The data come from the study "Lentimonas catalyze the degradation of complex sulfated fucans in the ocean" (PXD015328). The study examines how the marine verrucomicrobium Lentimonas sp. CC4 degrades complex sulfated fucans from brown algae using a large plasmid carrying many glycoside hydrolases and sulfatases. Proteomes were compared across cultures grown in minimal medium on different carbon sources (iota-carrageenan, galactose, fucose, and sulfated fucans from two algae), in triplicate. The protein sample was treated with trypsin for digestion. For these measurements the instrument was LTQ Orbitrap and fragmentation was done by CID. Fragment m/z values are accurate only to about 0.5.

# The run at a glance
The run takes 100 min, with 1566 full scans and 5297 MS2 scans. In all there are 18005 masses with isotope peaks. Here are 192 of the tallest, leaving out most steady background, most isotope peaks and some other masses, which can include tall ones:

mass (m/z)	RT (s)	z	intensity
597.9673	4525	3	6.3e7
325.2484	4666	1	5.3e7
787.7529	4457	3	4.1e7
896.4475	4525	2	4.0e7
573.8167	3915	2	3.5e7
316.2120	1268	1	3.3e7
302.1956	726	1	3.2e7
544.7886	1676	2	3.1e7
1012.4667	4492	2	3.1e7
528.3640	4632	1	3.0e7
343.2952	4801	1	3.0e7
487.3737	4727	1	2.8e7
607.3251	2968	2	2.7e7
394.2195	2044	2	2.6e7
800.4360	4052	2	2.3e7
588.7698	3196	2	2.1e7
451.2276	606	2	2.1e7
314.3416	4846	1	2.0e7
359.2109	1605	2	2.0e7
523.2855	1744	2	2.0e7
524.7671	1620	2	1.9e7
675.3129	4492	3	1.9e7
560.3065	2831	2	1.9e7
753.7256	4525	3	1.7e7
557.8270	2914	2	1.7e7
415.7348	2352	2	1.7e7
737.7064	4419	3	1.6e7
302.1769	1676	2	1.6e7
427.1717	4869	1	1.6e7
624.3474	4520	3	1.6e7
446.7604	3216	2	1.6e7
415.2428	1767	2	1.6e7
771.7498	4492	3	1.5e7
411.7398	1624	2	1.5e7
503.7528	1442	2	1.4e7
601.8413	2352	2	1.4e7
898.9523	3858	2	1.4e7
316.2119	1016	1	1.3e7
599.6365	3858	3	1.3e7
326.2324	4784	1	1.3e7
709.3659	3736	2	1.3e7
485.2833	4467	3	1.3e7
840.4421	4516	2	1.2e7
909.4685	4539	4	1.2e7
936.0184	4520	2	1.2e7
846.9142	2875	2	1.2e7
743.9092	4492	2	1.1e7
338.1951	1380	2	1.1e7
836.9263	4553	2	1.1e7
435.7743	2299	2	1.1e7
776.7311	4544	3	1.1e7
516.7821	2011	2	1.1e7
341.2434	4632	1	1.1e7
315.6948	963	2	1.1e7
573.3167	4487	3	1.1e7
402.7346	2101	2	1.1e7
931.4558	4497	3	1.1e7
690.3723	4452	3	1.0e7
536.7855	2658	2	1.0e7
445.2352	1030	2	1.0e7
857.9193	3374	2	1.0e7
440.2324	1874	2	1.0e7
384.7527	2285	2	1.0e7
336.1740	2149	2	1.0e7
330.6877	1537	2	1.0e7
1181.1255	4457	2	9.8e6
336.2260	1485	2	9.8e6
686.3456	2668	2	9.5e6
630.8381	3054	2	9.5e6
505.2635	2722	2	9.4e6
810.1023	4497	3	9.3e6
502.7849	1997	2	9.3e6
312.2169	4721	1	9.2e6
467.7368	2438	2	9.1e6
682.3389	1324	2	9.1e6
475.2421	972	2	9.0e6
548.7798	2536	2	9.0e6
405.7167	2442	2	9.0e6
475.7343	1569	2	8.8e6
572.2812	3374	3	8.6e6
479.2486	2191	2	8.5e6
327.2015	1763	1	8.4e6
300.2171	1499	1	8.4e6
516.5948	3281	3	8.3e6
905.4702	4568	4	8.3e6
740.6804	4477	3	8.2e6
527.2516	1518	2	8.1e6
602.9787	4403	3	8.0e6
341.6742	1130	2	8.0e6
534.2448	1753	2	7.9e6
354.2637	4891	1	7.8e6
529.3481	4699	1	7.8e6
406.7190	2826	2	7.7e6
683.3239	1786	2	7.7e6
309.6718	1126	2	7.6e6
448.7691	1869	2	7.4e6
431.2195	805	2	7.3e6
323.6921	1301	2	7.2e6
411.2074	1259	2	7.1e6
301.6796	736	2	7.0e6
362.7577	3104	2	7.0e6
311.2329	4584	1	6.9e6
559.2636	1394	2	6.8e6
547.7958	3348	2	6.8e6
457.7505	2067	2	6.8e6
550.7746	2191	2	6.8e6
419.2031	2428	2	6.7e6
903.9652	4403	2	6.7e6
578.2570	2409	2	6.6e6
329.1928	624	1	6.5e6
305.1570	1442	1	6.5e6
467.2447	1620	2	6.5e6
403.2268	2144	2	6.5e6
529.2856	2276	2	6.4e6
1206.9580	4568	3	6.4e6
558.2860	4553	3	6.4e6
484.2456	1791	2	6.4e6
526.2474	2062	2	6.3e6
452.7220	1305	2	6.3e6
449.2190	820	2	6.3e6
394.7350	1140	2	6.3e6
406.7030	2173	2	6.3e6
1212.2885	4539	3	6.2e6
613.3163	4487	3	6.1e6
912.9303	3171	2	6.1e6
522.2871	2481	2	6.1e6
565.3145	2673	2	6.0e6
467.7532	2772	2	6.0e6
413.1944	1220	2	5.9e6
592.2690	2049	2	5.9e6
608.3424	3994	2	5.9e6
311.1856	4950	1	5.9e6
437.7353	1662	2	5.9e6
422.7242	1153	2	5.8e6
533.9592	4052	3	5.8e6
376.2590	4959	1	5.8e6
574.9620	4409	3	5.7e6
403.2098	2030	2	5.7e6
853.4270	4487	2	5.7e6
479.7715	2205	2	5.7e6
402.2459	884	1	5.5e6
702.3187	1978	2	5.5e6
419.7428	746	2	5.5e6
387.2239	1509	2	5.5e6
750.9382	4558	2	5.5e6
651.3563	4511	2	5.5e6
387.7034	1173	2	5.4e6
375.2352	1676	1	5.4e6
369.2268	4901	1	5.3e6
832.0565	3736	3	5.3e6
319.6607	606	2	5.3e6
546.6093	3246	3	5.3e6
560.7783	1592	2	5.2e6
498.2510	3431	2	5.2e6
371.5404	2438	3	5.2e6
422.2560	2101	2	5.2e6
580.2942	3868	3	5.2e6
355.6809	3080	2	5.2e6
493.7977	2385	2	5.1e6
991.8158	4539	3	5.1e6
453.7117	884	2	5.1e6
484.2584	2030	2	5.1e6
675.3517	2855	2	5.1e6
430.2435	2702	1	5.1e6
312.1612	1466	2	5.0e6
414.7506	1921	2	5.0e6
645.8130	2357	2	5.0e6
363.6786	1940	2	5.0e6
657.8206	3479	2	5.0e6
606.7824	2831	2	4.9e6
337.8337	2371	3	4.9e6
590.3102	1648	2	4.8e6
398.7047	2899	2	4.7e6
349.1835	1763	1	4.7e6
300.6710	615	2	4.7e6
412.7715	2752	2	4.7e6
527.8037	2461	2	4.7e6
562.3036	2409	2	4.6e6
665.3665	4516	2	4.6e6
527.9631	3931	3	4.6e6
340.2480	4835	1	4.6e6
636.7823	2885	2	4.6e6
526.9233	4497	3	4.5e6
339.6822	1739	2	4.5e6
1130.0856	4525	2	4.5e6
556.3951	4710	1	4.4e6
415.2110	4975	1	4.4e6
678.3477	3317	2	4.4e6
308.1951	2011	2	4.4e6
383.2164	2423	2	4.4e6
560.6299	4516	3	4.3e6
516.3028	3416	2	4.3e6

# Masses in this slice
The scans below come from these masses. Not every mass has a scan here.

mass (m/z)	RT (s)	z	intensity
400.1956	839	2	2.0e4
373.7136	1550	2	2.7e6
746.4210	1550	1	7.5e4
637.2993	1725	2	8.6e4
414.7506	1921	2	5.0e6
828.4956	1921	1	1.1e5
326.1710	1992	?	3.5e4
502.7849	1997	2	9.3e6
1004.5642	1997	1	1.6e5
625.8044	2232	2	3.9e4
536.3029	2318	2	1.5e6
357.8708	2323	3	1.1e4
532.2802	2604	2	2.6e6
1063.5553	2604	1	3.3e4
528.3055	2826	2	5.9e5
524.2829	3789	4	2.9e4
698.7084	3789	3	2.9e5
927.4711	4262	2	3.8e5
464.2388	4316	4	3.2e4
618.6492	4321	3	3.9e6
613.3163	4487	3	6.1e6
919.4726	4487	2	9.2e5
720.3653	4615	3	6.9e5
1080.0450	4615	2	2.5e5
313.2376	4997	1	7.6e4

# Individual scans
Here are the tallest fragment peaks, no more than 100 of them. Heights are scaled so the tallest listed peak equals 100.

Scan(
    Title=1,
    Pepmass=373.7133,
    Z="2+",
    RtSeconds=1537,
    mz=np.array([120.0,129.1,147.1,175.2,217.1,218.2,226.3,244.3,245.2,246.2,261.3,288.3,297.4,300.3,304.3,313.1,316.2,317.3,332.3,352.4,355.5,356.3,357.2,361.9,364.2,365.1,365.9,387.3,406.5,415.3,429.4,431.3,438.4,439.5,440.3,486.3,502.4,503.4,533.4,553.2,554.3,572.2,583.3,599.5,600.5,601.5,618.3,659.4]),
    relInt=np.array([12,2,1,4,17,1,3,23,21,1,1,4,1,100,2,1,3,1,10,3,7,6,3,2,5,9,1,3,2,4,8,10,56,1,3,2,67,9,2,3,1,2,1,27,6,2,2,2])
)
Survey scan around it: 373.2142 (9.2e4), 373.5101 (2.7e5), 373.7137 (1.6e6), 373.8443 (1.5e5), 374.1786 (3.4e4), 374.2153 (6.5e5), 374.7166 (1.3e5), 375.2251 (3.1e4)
Proposed peptides:
  FPAVANK - high
Fragment ions:
- 332.3: y(3)+ +ANK
- 431.3: y(4)+ +V
- 502.4: y(5)+ +A
- 599.5: y(6)+ +P
- 300.3: y(6)++
- 245.2: b(2)+ +FP
- 316.2: b(3)+ +A
- 415.3: b(4)+ +V
- 486.3: b(5)+ +A
- 244.3: y(2)-NH3+
- 217.1: a(2)+
- 288.3: a(3)+
- 387.3: a(4)+
- 365.1: prec-H2O++
- 503.4: y(5)+ M+1

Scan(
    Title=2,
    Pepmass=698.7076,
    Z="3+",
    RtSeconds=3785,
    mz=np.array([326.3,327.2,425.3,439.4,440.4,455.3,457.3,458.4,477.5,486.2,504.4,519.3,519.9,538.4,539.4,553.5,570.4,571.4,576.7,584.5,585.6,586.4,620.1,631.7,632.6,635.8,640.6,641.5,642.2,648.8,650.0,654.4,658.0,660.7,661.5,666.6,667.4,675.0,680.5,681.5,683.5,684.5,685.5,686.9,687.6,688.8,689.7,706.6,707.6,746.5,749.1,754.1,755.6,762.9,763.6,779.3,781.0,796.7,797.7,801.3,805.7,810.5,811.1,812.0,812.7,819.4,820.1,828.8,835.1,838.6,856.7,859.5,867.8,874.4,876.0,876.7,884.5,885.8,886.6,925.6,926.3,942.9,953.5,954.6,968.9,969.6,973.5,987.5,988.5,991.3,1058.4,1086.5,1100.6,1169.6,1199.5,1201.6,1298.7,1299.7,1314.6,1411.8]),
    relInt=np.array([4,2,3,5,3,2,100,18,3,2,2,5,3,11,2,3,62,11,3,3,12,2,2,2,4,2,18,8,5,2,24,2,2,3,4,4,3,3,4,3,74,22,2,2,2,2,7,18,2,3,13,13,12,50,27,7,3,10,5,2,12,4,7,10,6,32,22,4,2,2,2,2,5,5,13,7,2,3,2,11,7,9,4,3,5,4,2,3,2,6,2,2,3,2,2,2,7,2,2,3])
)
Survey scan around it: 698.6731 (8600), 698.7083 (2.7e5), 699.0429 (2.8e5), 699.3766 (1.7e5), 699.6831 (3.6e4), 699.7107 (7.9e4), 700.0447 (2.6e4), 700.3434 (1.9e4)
Proposed peptides:
  IPLDVKN[Deamidated]GETDEVIIPANR - fairly high
Fragment ions:
- 457.3: y(4)+
- 570.4: y(5)+ +I
- 683.5: y(6)+ +I
- 942.9: y(17)++
- 991.3: y(18)++ +P
- 538.4: b(5)+
- 1411.8: b(13)+
- 706.6: b(13)++
- 762.9: b(14)++ +I
- 819.4: b(15)++ +I
- 754.1: b(14)-H2O++
- 458.4: y(4)+ M+1
- 539.4: b(5)+ M+1
- 571.4: y(5)+ M+1
- 684.5: y(6)+ M+1

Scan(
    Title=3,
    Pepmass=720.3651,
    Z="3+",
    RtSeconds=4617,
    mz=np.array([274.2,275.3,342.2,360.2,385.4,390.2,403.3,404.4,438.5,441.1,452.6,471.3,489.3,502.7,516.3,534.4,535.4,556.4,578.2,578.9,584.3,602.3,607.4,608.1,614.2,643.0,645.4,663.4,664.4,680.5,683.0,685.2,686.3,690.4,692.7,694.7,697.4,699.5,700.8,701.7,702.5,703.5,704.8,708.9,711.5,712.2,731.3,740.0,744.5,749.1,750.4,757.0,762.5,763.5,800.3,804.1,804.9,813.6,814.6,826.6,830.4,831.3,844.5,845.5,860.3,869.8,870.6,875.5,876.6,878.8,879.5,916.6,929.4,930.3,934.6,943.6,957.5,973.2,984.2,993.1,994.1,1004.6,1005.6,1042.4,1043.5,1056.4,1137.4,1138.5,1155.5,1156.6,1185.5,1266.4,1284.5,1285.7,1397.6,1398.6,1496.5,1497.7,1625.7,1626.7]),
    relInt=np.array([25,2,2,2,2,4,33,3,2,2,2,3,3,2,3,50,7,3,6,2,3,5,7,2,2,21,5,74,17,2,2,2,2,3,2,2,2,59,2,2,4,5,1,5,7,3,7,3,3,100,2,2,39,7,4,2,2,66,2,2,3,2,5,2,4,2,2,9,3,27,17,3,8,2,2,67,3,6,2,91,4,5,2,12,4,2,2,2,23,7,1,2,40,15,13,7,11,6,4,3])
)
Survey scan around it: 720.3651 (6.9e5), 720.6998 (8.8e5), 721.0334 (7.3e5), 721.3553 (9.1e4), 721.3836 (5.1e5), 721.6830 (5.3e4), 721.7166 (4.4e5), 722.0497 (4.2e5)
Proposed peptides:
  VDLLDDEELLELVEMEVR - high
Fragment ions:
- 274.2: y(2)+ +VR
- 403.3: y(3)+ +E
- 534.4: y(4)+ +M
- 663.4: y(5)+ +E
- 762.5: y(6)+ +V
- 875.5: y(7)+ +L
- 1004.6: y(8)+ +E
- 916.6: y(15)++
- 973.2: y(16)++ +L
- 556.4: b(5)+
- 800.3: b(7)+ +DE
- 929.4: b(8)+ +E
- 1042.4: b(9)+ +L
- 1155.5: b(10)+ +L
- 578.2: b(10)++
- 1284.5: b(11)+ +E
- 643.0: b(11)++
- 1397.6: b(12)+ +L
- 699.5: b(12)++
- 1496.5: b(13)+ +V
- 749.1: b(13)++
- 1625.7: b(14)+ +E
- 813.6: b(14)++
- 878.8: b(15)++ +M
- 943.6: b(16)++ +E
- 993.1: b(17)++ +V
- 516.3: y(4)-H2O+
- 645.4: y(5)-H2O+
- 690.4: b(12)-H2O++
- 740.0: b(13)-H2O++
- 404.4: y(3)+ M+1
- 535.4: y(4)+ M+1
- 664.4: y(5)+ M+1
- 763.5: y(6)+ M+1
- 876.6: y(7)+ M+1
- 930.3: b(8)+ M+1
- 1005.6: y(8)+ M+1
- 1043.5: b(9)+ M+1
- 1156.6: b(10)+ M+1
- 1285.7: b(11)+ M+1
- 1398.6: b(12)+ M+1
- 1497.7: b(13)+ M+1
- 1626.7: b(14)+ M+1

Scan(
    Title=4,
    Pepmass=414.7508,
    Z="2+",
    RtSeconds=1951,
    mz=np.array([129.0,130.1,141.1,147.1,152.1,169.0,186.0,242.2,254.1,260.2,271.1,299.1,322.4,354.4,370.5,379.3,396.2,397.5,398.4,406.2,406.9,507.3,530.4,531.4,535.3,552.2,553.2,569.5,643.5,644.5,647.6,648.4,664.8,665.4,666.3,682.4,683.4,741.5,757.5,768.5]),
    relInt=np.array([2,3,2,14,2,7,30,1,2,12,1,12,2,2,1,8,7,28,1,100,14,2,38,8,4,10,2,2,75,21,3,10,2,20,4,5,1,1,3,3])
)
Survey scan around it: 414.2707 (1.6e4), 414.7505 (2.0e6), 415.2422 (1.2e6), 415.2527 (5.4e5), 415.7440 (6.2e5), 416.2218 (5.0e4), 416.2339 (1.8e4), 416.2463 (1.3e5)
Proposed peptides:
  ANLNGVIK - fairly high
Fragment ions:
- 147.1: y(1)+ +K
- 260.2: y(2)+ +I
- 530.4: y(5)+ +NGV
- 643.5: y(6)+ +L
- 757.5: y(7)+ +N
- 379.3: y(7)++
- 186.0: b(2)+ +AN
- 299.1: b(3)+ +L
- 569.5: b(6)+ +NGV
- 682.4: b(7)+ +I
- 130.1: y(1)-NH3+
- 169.0: b(2)-NH3+
- 396.2: b(4)-NH3+
- 552.2: b(6)-NH3+
- 665.4: b(7)-NH3+
- 406.2: prec-H2O++
- 531.4: y(5)+ M+1
- 553.2: b(6)-NH3+ M+1
- 644.5: y(6)+ M+1
- 666.3: b(7)-NH3+ M+1
- 683.4: b(7)+ M+1

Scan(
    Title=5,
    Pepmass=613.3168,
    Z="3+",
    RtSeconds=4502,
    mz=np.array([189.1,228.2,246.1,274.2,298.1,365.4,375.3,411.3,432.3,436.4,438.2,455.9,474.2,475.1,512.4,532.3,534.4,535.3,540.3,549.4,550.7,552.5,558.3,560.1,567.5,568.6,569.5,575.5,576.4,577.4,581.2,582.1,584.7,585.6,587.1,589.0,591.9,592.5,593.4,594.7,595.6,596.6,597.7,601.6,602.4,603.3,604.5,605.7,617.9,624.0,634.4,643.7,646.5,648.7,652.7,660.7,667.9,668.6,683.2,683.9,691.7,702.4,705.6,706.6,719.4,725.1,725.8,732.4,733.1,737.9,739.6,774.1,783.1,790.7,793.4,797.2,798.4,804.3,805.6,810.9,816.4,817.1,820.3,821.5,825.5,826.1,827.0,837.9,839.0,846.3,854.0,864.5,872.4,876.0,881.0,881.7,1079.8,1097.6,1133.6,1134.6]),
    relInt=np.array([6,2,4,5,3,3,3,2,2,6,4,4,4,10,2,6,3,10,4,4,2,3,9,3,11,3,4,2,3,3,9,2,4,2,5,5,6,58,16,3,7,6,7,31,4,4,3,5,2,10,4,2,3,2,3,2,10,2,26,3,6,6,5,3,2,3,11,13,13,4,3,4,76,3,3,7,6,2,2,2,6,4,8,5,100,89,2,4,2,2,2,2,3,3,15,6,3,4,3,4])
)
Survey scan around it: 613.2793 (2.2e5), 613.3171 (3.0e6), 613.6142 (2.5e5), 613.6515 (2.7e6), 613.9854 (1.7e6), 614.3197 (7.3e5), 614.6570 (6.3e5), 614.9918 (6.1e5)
Proposed peptides:
  STGEVMGLDKDLGVAFAK - high
Fragment ions:
- 535.3: y(5)+
- 592.5: y(6)+ +G
- 475.1: y(9)++ +KDL
- 683.2: y(13)++
- 732.4: y(14)++ +V
- 825.5: y(16)++ +GE
- 189.1: b(2)+ +ST
- 246.1: b(3)+ +G
- 375.3: b(4)+ +E
- 474.2: b(5)+ +V
- 1133.6: b(11)+
- 567.5: b(11)++
- 624.0: b(12)++ +L
- 558.3: b(11)-H2O++
- 593.4: y(6)+ M+1

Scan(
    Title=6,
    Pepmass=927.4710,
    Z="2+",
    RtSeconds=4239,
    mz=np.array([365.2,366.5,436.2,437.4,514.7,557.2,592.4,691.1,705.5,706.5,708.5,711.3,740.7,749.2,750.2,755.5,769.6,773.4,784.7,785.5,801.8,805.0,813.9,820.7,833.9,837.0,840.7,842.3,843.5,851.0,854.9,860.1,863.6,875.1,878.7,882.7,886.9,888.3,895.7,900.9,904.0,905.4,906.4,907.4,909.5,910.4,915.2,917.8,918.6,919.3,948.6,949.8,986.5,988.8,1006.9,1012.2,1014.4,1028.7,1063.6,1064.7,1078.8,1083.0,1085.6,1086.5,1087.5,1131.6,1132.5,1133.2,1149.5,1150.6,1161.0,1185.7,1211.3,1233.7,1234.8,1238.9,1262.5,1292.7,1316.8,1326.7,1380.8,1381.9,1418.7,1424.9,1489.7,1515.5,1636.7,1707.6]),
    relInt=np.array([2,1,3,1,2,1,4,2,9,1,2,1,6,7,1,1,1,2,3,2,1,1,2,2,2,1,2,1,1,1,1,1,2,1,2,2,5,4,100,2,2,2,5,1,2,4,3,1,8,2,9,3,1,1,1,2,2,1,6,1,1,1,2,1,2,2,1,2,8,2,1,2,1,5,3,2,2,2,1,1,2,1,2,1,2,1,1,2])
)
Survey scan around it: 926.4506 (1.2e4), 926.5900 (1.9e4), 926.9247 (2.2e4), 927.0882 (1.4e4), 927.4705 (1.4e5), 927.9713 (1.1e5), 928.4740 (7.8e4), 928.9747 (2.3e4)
Compared with scan 5, this peptide measures about 16.00 Da heavier. The peaks in common include that scan's y(6)+. Shifted by that mass, divided by the ion's charge: scan 5's b(11)+ to 1149.5, y(13)++ to 691.1, y(14)++ to 740.7.
Proposed peptides:
  STGEVM[Oxidation]GLDKDLGVAFAK - high
Fragment ions:
- 436.2: y(4)+
- 592.4: y(6)+ +GV
- 705.5: y(7)+ +L
- 948.6: y(9)+ +KD
- 1063.6: y(10)+ +D
- 1233.7: y(12)+ +GL
- 1380.8: y(13)+ +M[Oxidation]
- 691.1: y(13)++
- 740.7: y(14)++ +V
- 906.4: b(9)+
- 1149.5: b(11)+ +KD
- 1262.5: b(12)+ +L
- 1418.7: b(14)+ +GV
- 1489.7: b(15)+ +A
- 888.3: b(9)-H2O+
- 918.6: prec-H2O++
- 706.5: y(7)+ M+1
- 907.4: b(9)+ M+1
- 1064.7: y(10)+ M+1
- 1150.6: b(11)+ M+1
- 1234.8: y(12)+ M+1
- 1381.9: y(13)+ M+1

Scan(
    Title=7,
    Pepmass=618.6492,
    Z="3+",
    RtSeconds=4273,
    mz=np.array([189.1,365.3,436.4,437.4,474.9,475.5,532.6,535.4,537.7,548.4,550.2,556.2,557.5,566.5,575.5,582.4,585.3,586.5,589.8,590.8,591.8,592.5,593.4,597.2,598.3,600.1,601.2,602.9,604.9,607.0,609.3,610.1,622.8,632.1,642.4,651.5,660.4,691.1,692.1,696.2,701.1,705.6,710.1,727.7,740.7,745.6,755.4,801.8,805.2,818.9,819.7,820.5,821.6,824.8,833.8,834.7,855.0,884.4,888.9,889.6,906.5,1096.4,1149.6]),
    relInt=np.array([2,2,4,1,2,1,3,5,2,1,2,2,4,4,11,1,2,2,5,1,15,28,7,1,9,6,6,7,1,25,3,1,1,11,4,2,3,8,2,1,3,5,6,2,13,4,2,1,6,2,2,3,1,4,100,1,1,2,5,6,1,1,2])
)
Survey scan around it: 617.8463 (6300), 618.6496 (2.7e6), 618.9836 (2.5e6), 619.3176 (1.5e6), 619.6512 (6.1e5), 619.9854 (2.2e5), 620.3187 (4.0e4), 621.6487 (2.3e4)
The same neutral mass as scan 6, in a different charge state. Recurring here: scan 6's y(4)+, y(6)+, y(7)+, y(13)++ and y(14)++.
Proposed peptides:
  STGEVM[Oxidation]GLDKDLGVAFAK - high
Fragment ions:
- 365.3: y(3)+ +FAK
- 436.4: y(4)+ +A
- 535.4: y(5)+ +V
- 592.5: y(6)+ +G
- 705.6: y(7)+ +L
- 820.5: y(8)+ +D
- 474.9: y(9)++ +K
- 532.6: y(10)++ +D
- 691.1: y(13)++ +M[Oxidation]GL
- 740.7: y(14)++ +V
- 805.2: y(15)++ +E
- 833.8: y(16)++ +G
- 556.2: y(16)+++
- 632.1: b(12)++
- 710.1: b(14)++ +GV
- 745.6: b(15)++ +A
- 566.5: b(11)-H2O++
- 651.5: b(13)-H2O++
- 701.1: b(14)-H2O++
- 575.5: b(11)++ or y(6)-NH3+
- 437.4: y(4)+ M+1
- 593.4: y(6)+ M+1
- 821.6: y(8)+ M+1

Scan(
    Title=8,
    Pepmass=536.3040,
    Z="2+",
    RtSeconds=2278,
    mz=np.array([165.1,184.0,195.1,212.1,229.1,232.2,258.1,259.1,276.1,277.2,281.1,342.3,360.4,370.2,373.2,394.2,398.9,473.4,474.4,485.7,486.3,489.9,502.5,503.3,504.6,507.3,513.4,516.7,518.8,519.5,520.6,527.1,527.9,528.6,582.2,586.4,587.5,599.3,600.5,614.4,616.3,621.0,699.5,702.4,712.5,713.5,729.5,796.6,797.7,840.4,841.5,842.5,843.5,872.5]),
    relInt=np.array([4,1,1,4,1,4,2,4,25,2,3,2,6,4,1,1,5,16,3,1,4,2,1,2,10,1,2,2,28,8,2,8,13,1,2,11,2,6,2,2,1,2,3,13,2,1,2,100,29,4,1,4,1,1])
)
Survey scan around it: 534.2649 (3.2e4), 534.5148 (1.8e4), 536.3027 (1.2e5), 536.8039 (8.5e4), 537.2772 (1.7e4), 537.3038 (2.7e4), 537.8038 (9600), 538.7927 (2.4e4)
Proposed peptides:
  M[Oxidation]QPIILQGR - high
Fragment ions:
- 232.2: y(2)+ +GR
- 360.4: y(3)+ +Q
- 473.4: y(4)+ +L
- 586.4: y(5)+ +I
- 699.5: y(6)+ +I
- 796.6: y(7)+ +P
- 398.9: y(7)++
- 276.1: b(2)+ +M[Oxidation]Q
- 486.3: b(4)+ +PI
- 599.3: b(5)+ +I
- 712.5: b(6)+ +L
- 840.4: b(7)+ +Q
- 258.1: b(2)-H2O+
- 259.1: b(2)-NH3+
- 474.4: y(4)+ M+1
- 587.5: y(5)+ M+1
- 600.5: b(5)+ M+1
- 713.5: b(6)+ M+1
- 797.7: y(7)+ M+1
- 841.5: b(7)+ M+1

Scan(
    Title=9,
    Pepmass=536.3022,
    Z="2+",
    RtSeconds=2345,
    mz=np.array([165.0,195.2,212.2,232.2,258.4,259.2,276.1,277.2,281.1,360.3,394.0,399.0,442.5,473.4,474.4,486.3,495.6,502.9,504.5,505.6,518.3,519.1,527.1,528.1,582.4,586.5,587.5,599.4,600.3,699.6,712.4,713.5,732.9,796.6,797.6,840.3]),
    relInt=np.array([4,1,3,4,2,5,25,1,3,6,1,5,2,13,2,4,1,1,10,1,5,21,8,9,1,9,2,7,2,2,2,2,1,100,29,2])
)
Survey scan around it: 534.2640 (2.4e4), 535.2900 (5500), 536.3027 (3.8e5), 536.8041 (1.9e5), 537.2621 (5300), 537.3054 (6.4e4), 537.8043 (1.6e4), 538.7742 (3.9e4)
Same precursor as scan 8. Shared peaks include that scan's b(5)+, b(6)+, y(2)+, y(3)+, y(4)+, y(5)+, y(7)+ and y(7)++.
Proposed peptides:
  M[Oxidation]QPIILQGR - high
Fragment ions:
- 232.2: y(2)+ +GR
- 360.3: y(3)+ +Q
- 473.4: y(4)+ +L
- 586.5: y(5)+ +I
- 796.6: y(7)+ +PI
- 399.0: y(7)++
- 276.1: b(2)+ +M[Oxidation]Q
- 486.3: b(4)+ +PI
- 599.4: b(5)+ +I
- 712.4: b(6)+ +L
- 259.2: b(2)-NH3+
- 582.4: b(5)-NH3+
- 528.1: prec-NH3++
- 474.4: y(4)+ M+1
- 587.5: y(5)+ M+1
- 600.3: b(5)+ M+1
- 797.6: y(7)+ M+1

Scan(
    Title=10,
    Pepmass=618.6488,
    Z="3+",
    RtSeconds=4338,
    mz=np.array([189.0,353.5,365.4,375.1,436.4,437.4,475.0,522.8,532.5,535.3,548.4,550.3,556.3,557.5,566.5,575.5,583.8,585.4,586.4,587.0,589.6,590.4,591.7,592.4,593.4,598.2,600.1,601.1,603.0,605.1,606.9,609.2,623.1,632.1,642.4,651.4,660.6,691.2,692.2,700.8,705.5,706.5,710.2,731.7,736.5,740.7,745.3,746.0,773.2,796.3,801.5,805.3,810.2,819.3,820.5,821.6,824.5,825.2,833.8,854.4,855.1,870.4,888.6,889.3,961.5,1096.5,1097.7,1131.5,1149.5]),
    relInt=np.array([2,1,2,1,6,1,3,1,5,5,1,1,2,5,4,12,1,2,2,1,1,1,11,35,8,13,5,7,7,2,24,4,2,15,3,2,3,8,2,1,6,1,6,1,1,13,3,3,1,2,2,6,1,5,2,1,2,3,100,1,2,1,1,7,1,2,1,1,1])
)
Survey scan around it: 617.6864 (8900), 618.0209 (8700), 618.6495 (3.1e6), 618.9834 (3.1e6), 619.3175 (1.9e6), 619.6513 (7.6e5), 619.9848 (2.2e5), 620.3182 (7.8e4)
The same precursor as scan 7. Shared peaks include that scan's y(7)+, y(8)+, y(9)++, y(10)++, y(13)++, y(14)++, y(15)++ and y(16)++.
Proposed peptides:
  STGEVM[Oxidation]GLDKDLGVAFAK - high
Fragment ions:
- 365.4: y(3)+ +FAK
- 436.4: y(4)+ +A
- 535.3: y(5)+ +V
- 592.4: y(6)+ +G
- 705.5: y(7)+ +L
- 820.5: y(8)+ +D
- 475.0: y(9)++ +K
- 532.5: y(10)++ +D
- 691.2: y(13)++ +M[Oxidation]GL
- 740.7: y(14)++ +V
- 805.3: y(15)++ +E
- 833.8: y(16)++ +G
- 575.5: b(11)++
- 632.1: b(12)++ +L
- 660.6: b(13)++ +G
- 710.2: b(14)++ +V
- 745.3: b(15)++ +A
- 819.3: b(16)++ +F
- 824.5: y(16)-H2O++
- 566.5: b(11)-H2O++
- 651.4: b(13)-H2O++
- 437.4: y(4)+ M+1
- 593.4: y(6)+ M+1
- 706.5: y(7)+ M+1
- 821.6: y(8)+ M+1

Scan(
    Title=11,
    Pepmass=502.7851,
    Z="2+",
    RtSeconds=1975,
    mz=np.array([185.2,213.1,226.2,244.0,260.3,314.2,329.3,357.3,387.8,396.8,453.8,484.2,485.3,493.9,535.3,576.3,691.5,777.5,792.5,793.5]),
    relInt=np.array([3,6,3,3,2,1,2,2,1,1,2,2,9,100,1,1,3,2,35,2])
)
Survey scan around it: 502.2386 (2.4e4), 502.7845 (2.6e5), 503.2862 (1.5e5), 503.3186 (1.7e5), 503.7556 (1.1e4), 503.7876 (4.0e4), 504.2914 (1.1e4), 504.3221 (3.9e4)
Proposed peptides:
  VLTDASTLGK - fairly high
Fragment ions:
- 691.5: y(7)+
- 792.5: y(8)+ +T
- 213.1: b(2)+ +VL
- 314.2: b(3)+ +T
- 185.2: a(2)+
- 493.9: prec-H2O++
- 793.5: y(8)+ M+1

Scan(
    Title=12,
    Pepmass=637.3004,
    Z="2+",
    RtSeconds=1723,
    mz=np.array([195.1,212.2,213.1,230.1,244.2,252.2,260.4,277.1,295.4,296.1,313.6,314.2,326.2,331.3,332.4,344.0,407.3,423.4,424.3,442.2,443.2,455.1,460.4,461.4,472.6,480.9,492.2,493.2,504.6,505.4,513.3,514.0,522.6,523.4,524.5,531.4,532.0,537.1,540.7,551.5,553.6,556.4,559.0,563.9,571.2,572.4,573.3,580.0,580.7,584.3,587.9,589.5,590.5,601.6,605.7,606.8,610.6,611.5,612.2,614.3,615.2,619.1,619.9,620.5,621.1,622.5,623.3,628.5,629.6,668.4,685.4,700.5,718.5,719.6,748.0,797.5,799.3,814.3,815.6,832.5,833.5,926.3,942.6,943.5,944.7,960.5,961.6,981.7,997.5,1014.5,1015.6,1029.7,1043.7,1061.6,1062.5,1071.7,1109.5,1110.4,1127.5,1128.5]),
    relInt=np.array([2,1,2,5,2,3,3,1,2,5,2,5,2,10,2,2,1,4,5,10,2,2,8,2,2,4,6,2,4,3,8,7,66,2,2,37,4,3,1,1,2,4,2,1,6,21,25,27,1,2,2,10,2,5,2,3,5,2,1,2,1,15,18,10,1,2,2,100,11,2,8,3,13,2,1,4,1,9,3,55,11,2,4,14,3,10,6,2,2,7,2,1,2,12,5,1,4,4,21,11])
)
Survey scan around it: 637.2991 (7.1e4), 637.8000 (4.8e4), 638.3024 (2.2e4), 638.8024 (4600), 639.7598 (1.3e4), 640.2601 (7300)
Proposed peptides:
  DPTQNEEEALK - high
Fragment ions:
- 260.4: y(2)+ +LK
- 331.3: y(3)+ +A
- 460.4: y(4)+ +E
- 589.5: y(5)+ +E
- 718.5: y(6)+ +E
- 832.5: y(7)+ +N
- 960.5: y(8)+ +Q
- 480.9: y(8)++
- 1061.6: y(9)+ +T
- 531.4: y(9)++
- 580.0: y(10)++ +P
- 314.2: b(3)+ +DPT
- 442.2: b(4)+ +Q
- 556.4: b(5)+ +N
- 685.4: b(6)+ +E
- 814.3: b(7)+ +E
- 1014.5: b(9)+ +EA
- 1127.5: b(10)+ +L
- 572.4: y(5)-NH3+
- 942.6: y(8)-H2O+
- 522.6: y(9)-H2O++
- 296.1: b(3)-H2O+
- 424.3: b(4)-H2O+
- 926.3: b(8)-NH3+
- 1109.5: b(10)-H2O+
- 943.5: y(8)-NH3+ or b(8)+
- 628.5: prec-H2O++
- 443.2: b(4)+ M+1
- 461.4: y(4)+ M+1
- 590.5: y(5)+ M+1
- 719.6: y(6)+ M+1
- 833.5: y(7)+ M+1
- 961.6: y(8)+ M+1
- 1015.6: b(9)+ M+1
- 1062.5: y(9)+ M+1
- 1128.5: b(10)+ M+1

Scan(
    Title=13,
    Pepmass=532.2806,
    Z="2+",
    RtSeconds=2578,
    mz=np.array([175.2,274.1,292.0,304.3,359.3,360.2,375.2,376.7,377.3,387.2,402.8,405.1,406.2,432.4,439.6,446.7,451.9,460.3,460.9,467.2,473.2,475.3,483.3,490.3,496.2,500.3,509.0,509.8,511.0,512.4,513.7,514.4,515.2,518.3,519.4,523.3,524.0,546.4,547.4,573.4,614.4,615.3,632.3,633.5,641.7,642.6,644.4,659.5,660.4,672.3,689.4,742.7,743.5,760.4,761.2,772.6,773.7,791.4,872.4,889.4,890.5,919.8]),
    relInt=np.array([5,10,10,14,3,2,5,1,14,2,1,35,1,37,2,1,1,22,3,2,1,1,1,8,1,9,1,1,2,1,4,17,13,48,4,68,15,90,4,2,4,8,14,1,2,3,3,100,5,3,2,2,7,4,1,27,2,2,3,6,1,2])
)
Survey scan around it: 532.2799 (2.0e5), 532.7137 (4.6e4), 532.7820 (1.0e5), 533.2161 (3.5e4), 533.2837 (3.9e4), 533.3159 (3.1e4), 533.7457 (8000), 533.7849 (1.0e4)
Proposed peptides:
  GSFIINGAER - high
Fragment ions:
- 175.2: y(1)+ +R
- 304.3: y(2)+ +E
- 375.2: y(3)+ +A
- 432.4: y(4)+ +G
- 546.4: y(5)+ +N
- 659.5: y(6)+ +I
- 772.6: y(7)+ +I
- 460.3: y(8)++ +F
- 292.0: b(3)+ +GSF
- 405.1: b(4)+ +I
- 518.3: b(5)+ +I
- 632.3: b(6)+ +N
- 689.4: b(7)+ +G
- 760.4: b(8)+ +A
- 889.4: b(9)+ +E
- 274.1: b(3)-H2O+
- 387.2: b(4)-H2O+
- 500.3: b(5)-H2O+
- 614.4: b(6)-H2O+
- 615.3: b(6)-NH3+
- 672.3: b(7)-NH3+
- 743.5: b(8)-NH3+
- 872.4: b(9)-NH3+
- 377.3: a(4)+
- 523.3: prec-H2O++
- 406.2: b(4)+ M+1
- 519.4: b(5)+ M+1
- 547.4: y(5)+ M+1
- 660.4: y(6)+ M+1
- 773.7: y(7)+ M+1
- 890.5: b(9)+ M+1

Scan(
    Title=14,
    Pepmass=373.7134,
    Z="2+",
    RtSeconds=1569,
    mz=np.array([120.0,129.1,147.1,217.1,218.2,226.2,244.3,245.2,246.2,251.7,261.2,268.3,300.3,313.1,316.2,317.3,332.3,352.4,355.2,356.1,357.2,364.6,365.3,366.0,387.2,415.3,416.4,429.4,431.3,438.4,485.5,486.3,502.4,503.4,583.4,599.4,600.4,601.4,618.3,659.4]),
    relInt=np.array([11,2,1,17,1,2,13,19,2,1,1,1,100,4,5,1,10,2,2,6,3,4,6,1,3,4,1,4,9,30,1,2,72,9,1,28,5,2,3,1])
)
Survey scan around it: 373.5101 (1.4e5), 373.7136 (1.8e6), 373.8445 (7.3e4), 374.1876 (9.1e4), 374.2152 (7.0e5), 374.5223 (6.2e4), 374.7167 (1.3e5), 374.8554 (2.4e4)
Same precursor as scan 1. Shared peaks include scan 1's b(3)+, b(4)+, b(5)+, y(3)+, y(4)+, y(5)+, y(6)+ and y(6)++.
Proposed peptides:
  FPAVANK - high
Fragment ions:
- 147.1: y(1)+ +K
- 261.2: y(2)+ +N
- 332.3: y(3)+ +A
- 431.3: y(4)+ +V
- 502.4: y(5)+ +A
- 599.4: y(6)+ +P
- 300.3: y(6)++
- 245.2: b(2)+ +FP
- 316.2: b(3)+ +A
- 415.3: b(4)+ +V
- 486.3: b(5)+ +A
- 600.4: b(6)+ +N
- 129.1: y(1)-H2O+
- 217.1: a(2)+
- 387.2: a(4)+
- 416.4: b(4)+ M+1
- 503.4: y(5)+ M+1
- 601.4: b(6)+ M+1

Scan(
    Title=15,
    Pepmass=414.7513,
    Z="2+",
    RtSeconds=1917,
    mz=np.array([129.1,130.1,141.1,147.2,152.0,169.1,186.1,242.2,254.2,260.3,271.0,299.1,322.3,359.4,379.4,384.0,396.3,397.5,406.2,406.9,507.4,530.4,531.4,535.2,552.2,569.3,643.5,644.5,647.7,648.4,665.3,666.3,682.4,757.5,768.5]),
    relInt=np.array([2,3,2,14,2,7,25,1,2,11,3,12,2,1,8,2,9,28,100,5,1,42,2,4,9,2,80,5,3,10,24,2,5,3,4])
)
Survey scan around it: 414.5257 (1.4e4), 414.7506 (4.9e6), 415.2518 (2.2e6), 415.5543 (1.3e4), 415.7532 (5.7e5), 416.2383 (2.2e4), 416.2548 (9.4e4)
The same precursor as scan 4. Recurring here: that scan's b(6)+, b(7)+, y(1)+, y(2)+, y(5)+, y(6)+, y(7)+ and y(7)++.
Proposed peptides:
  ANLNGVIK - high
Fragment ions:
- 147.2: y(1)+ +K
- 260.3: y(2)+ +I
- 359.4: y(3)+ +V
- 530.4: y(5)+ +NG
- 643.5: y(6)+ +L
- 757.5: y(7)+ +N
- 379.4: y(7)++
- 186.1: b(2)+ +AN
- 299.1: b(3)+ +L
- 569.3: b(6)+ +NGV
- 682.4: b(7)+ +I
- 129.1: y(1)-H2O+
- 130.1: y(1)-NH3+
- 169.1: b(2)-NH3+
- 396.3: b(4)-NH3+
- 552.2: b(6)-NH3+
- 665.3: b(7)-NH3+
- 406.2: prec-H2O++
- 531.4: y(5)+ M+1
- 644.5: y(6)+ M+1
- 666.3: b(7)-NH3+ M+1

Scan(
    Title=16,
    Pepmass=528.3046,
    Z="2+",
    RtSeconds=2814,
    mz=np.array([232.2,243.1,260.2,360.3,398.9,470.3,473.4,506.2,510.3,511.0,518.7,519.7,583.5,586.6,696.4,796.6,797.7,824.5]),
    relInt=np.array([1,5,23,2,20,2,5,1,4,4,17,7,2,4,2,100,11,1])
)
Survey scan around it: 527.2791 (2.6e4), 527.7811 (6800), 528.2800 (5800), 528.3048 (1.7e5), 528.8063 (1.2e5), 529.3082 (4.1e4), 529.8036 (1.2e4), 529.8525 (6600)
Relative to scan 9, the neutral mass is about 16.00 Da lighter. Recurring here: scan 9's y(3)+, y(4)+, y(5)+, y(7)+ and y(7)++. Shifted by that mass: that scan's b(2)+ to 260.2, b(4)+ to 470.3, b(5)+ to 583.5, b(6)+ to 696.4.
Proposed peptides:
  MQPIILQGR - high
Fragment ions:
- 360.3: y(3)+ +QGR
- 473.4: y(4)+ +L
- 586.6: y(5)+ +I
- 796.6: y(7)+ +PI
- 398.9: y(7)++
- 260.2: b(2)+ +MQ
- 470.3: b(4)+ +PI
- 583.5: b(5)+ +I
- 696.4: b(6)+ +L
- 824.5: b(7)+ +Q
- 243.1: b(2)-NH3+
- 797.7: y(7)+ M+1

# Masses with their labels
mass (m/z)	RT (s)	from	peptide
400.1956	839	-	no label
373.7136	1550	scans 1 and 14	FPAVANK
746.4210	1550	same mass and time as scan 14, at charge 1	FPAVANK
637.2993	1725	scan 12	DPTQNEEEALK
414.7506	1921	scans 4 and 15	ANLNGVIK
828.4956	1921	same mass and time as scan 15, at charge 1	ANLNGVIK
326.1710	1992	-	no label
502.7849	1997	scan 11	VLTDASTLGK
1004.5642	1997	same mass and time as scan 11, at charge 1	VLTDASTLGK
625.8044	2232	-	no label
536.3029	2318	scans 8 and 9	M[Oxidation]QPIILQGR
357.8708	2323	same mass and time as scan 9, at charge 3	M[Oxidation]QPIILQGR
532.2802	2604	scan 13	GSFIINGAER
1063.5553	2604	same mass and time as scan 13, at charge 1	GSFIINGAER
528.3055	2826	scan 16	MQPIILQGR
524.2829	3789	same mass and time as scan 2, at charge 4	IPLDVKN[Deamidated]GETDEVIIPANR
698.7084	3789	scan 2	IPLDVKN[Deamidated]GETDEVIIPANR
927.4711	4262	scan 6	STGEVM[Oxidation]GLDKDLGVAFAK
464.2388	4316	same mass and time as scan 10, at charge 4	STGEVM[Oxidation]GLDKDLGVAFAK
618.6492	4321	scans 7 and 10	STGEVM[Oxidation]GLDKDLGVAFAK
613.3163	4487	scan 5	STGEVMGLDKDLGVAFAK
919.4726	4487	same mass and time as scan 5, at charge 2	STGEVMGLDKDLGVAFAK
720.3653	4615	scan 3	VDLLDDEELLELVEMEVR
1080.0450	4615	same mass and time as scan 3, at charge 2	VDLLDDEELLELVEMEVR
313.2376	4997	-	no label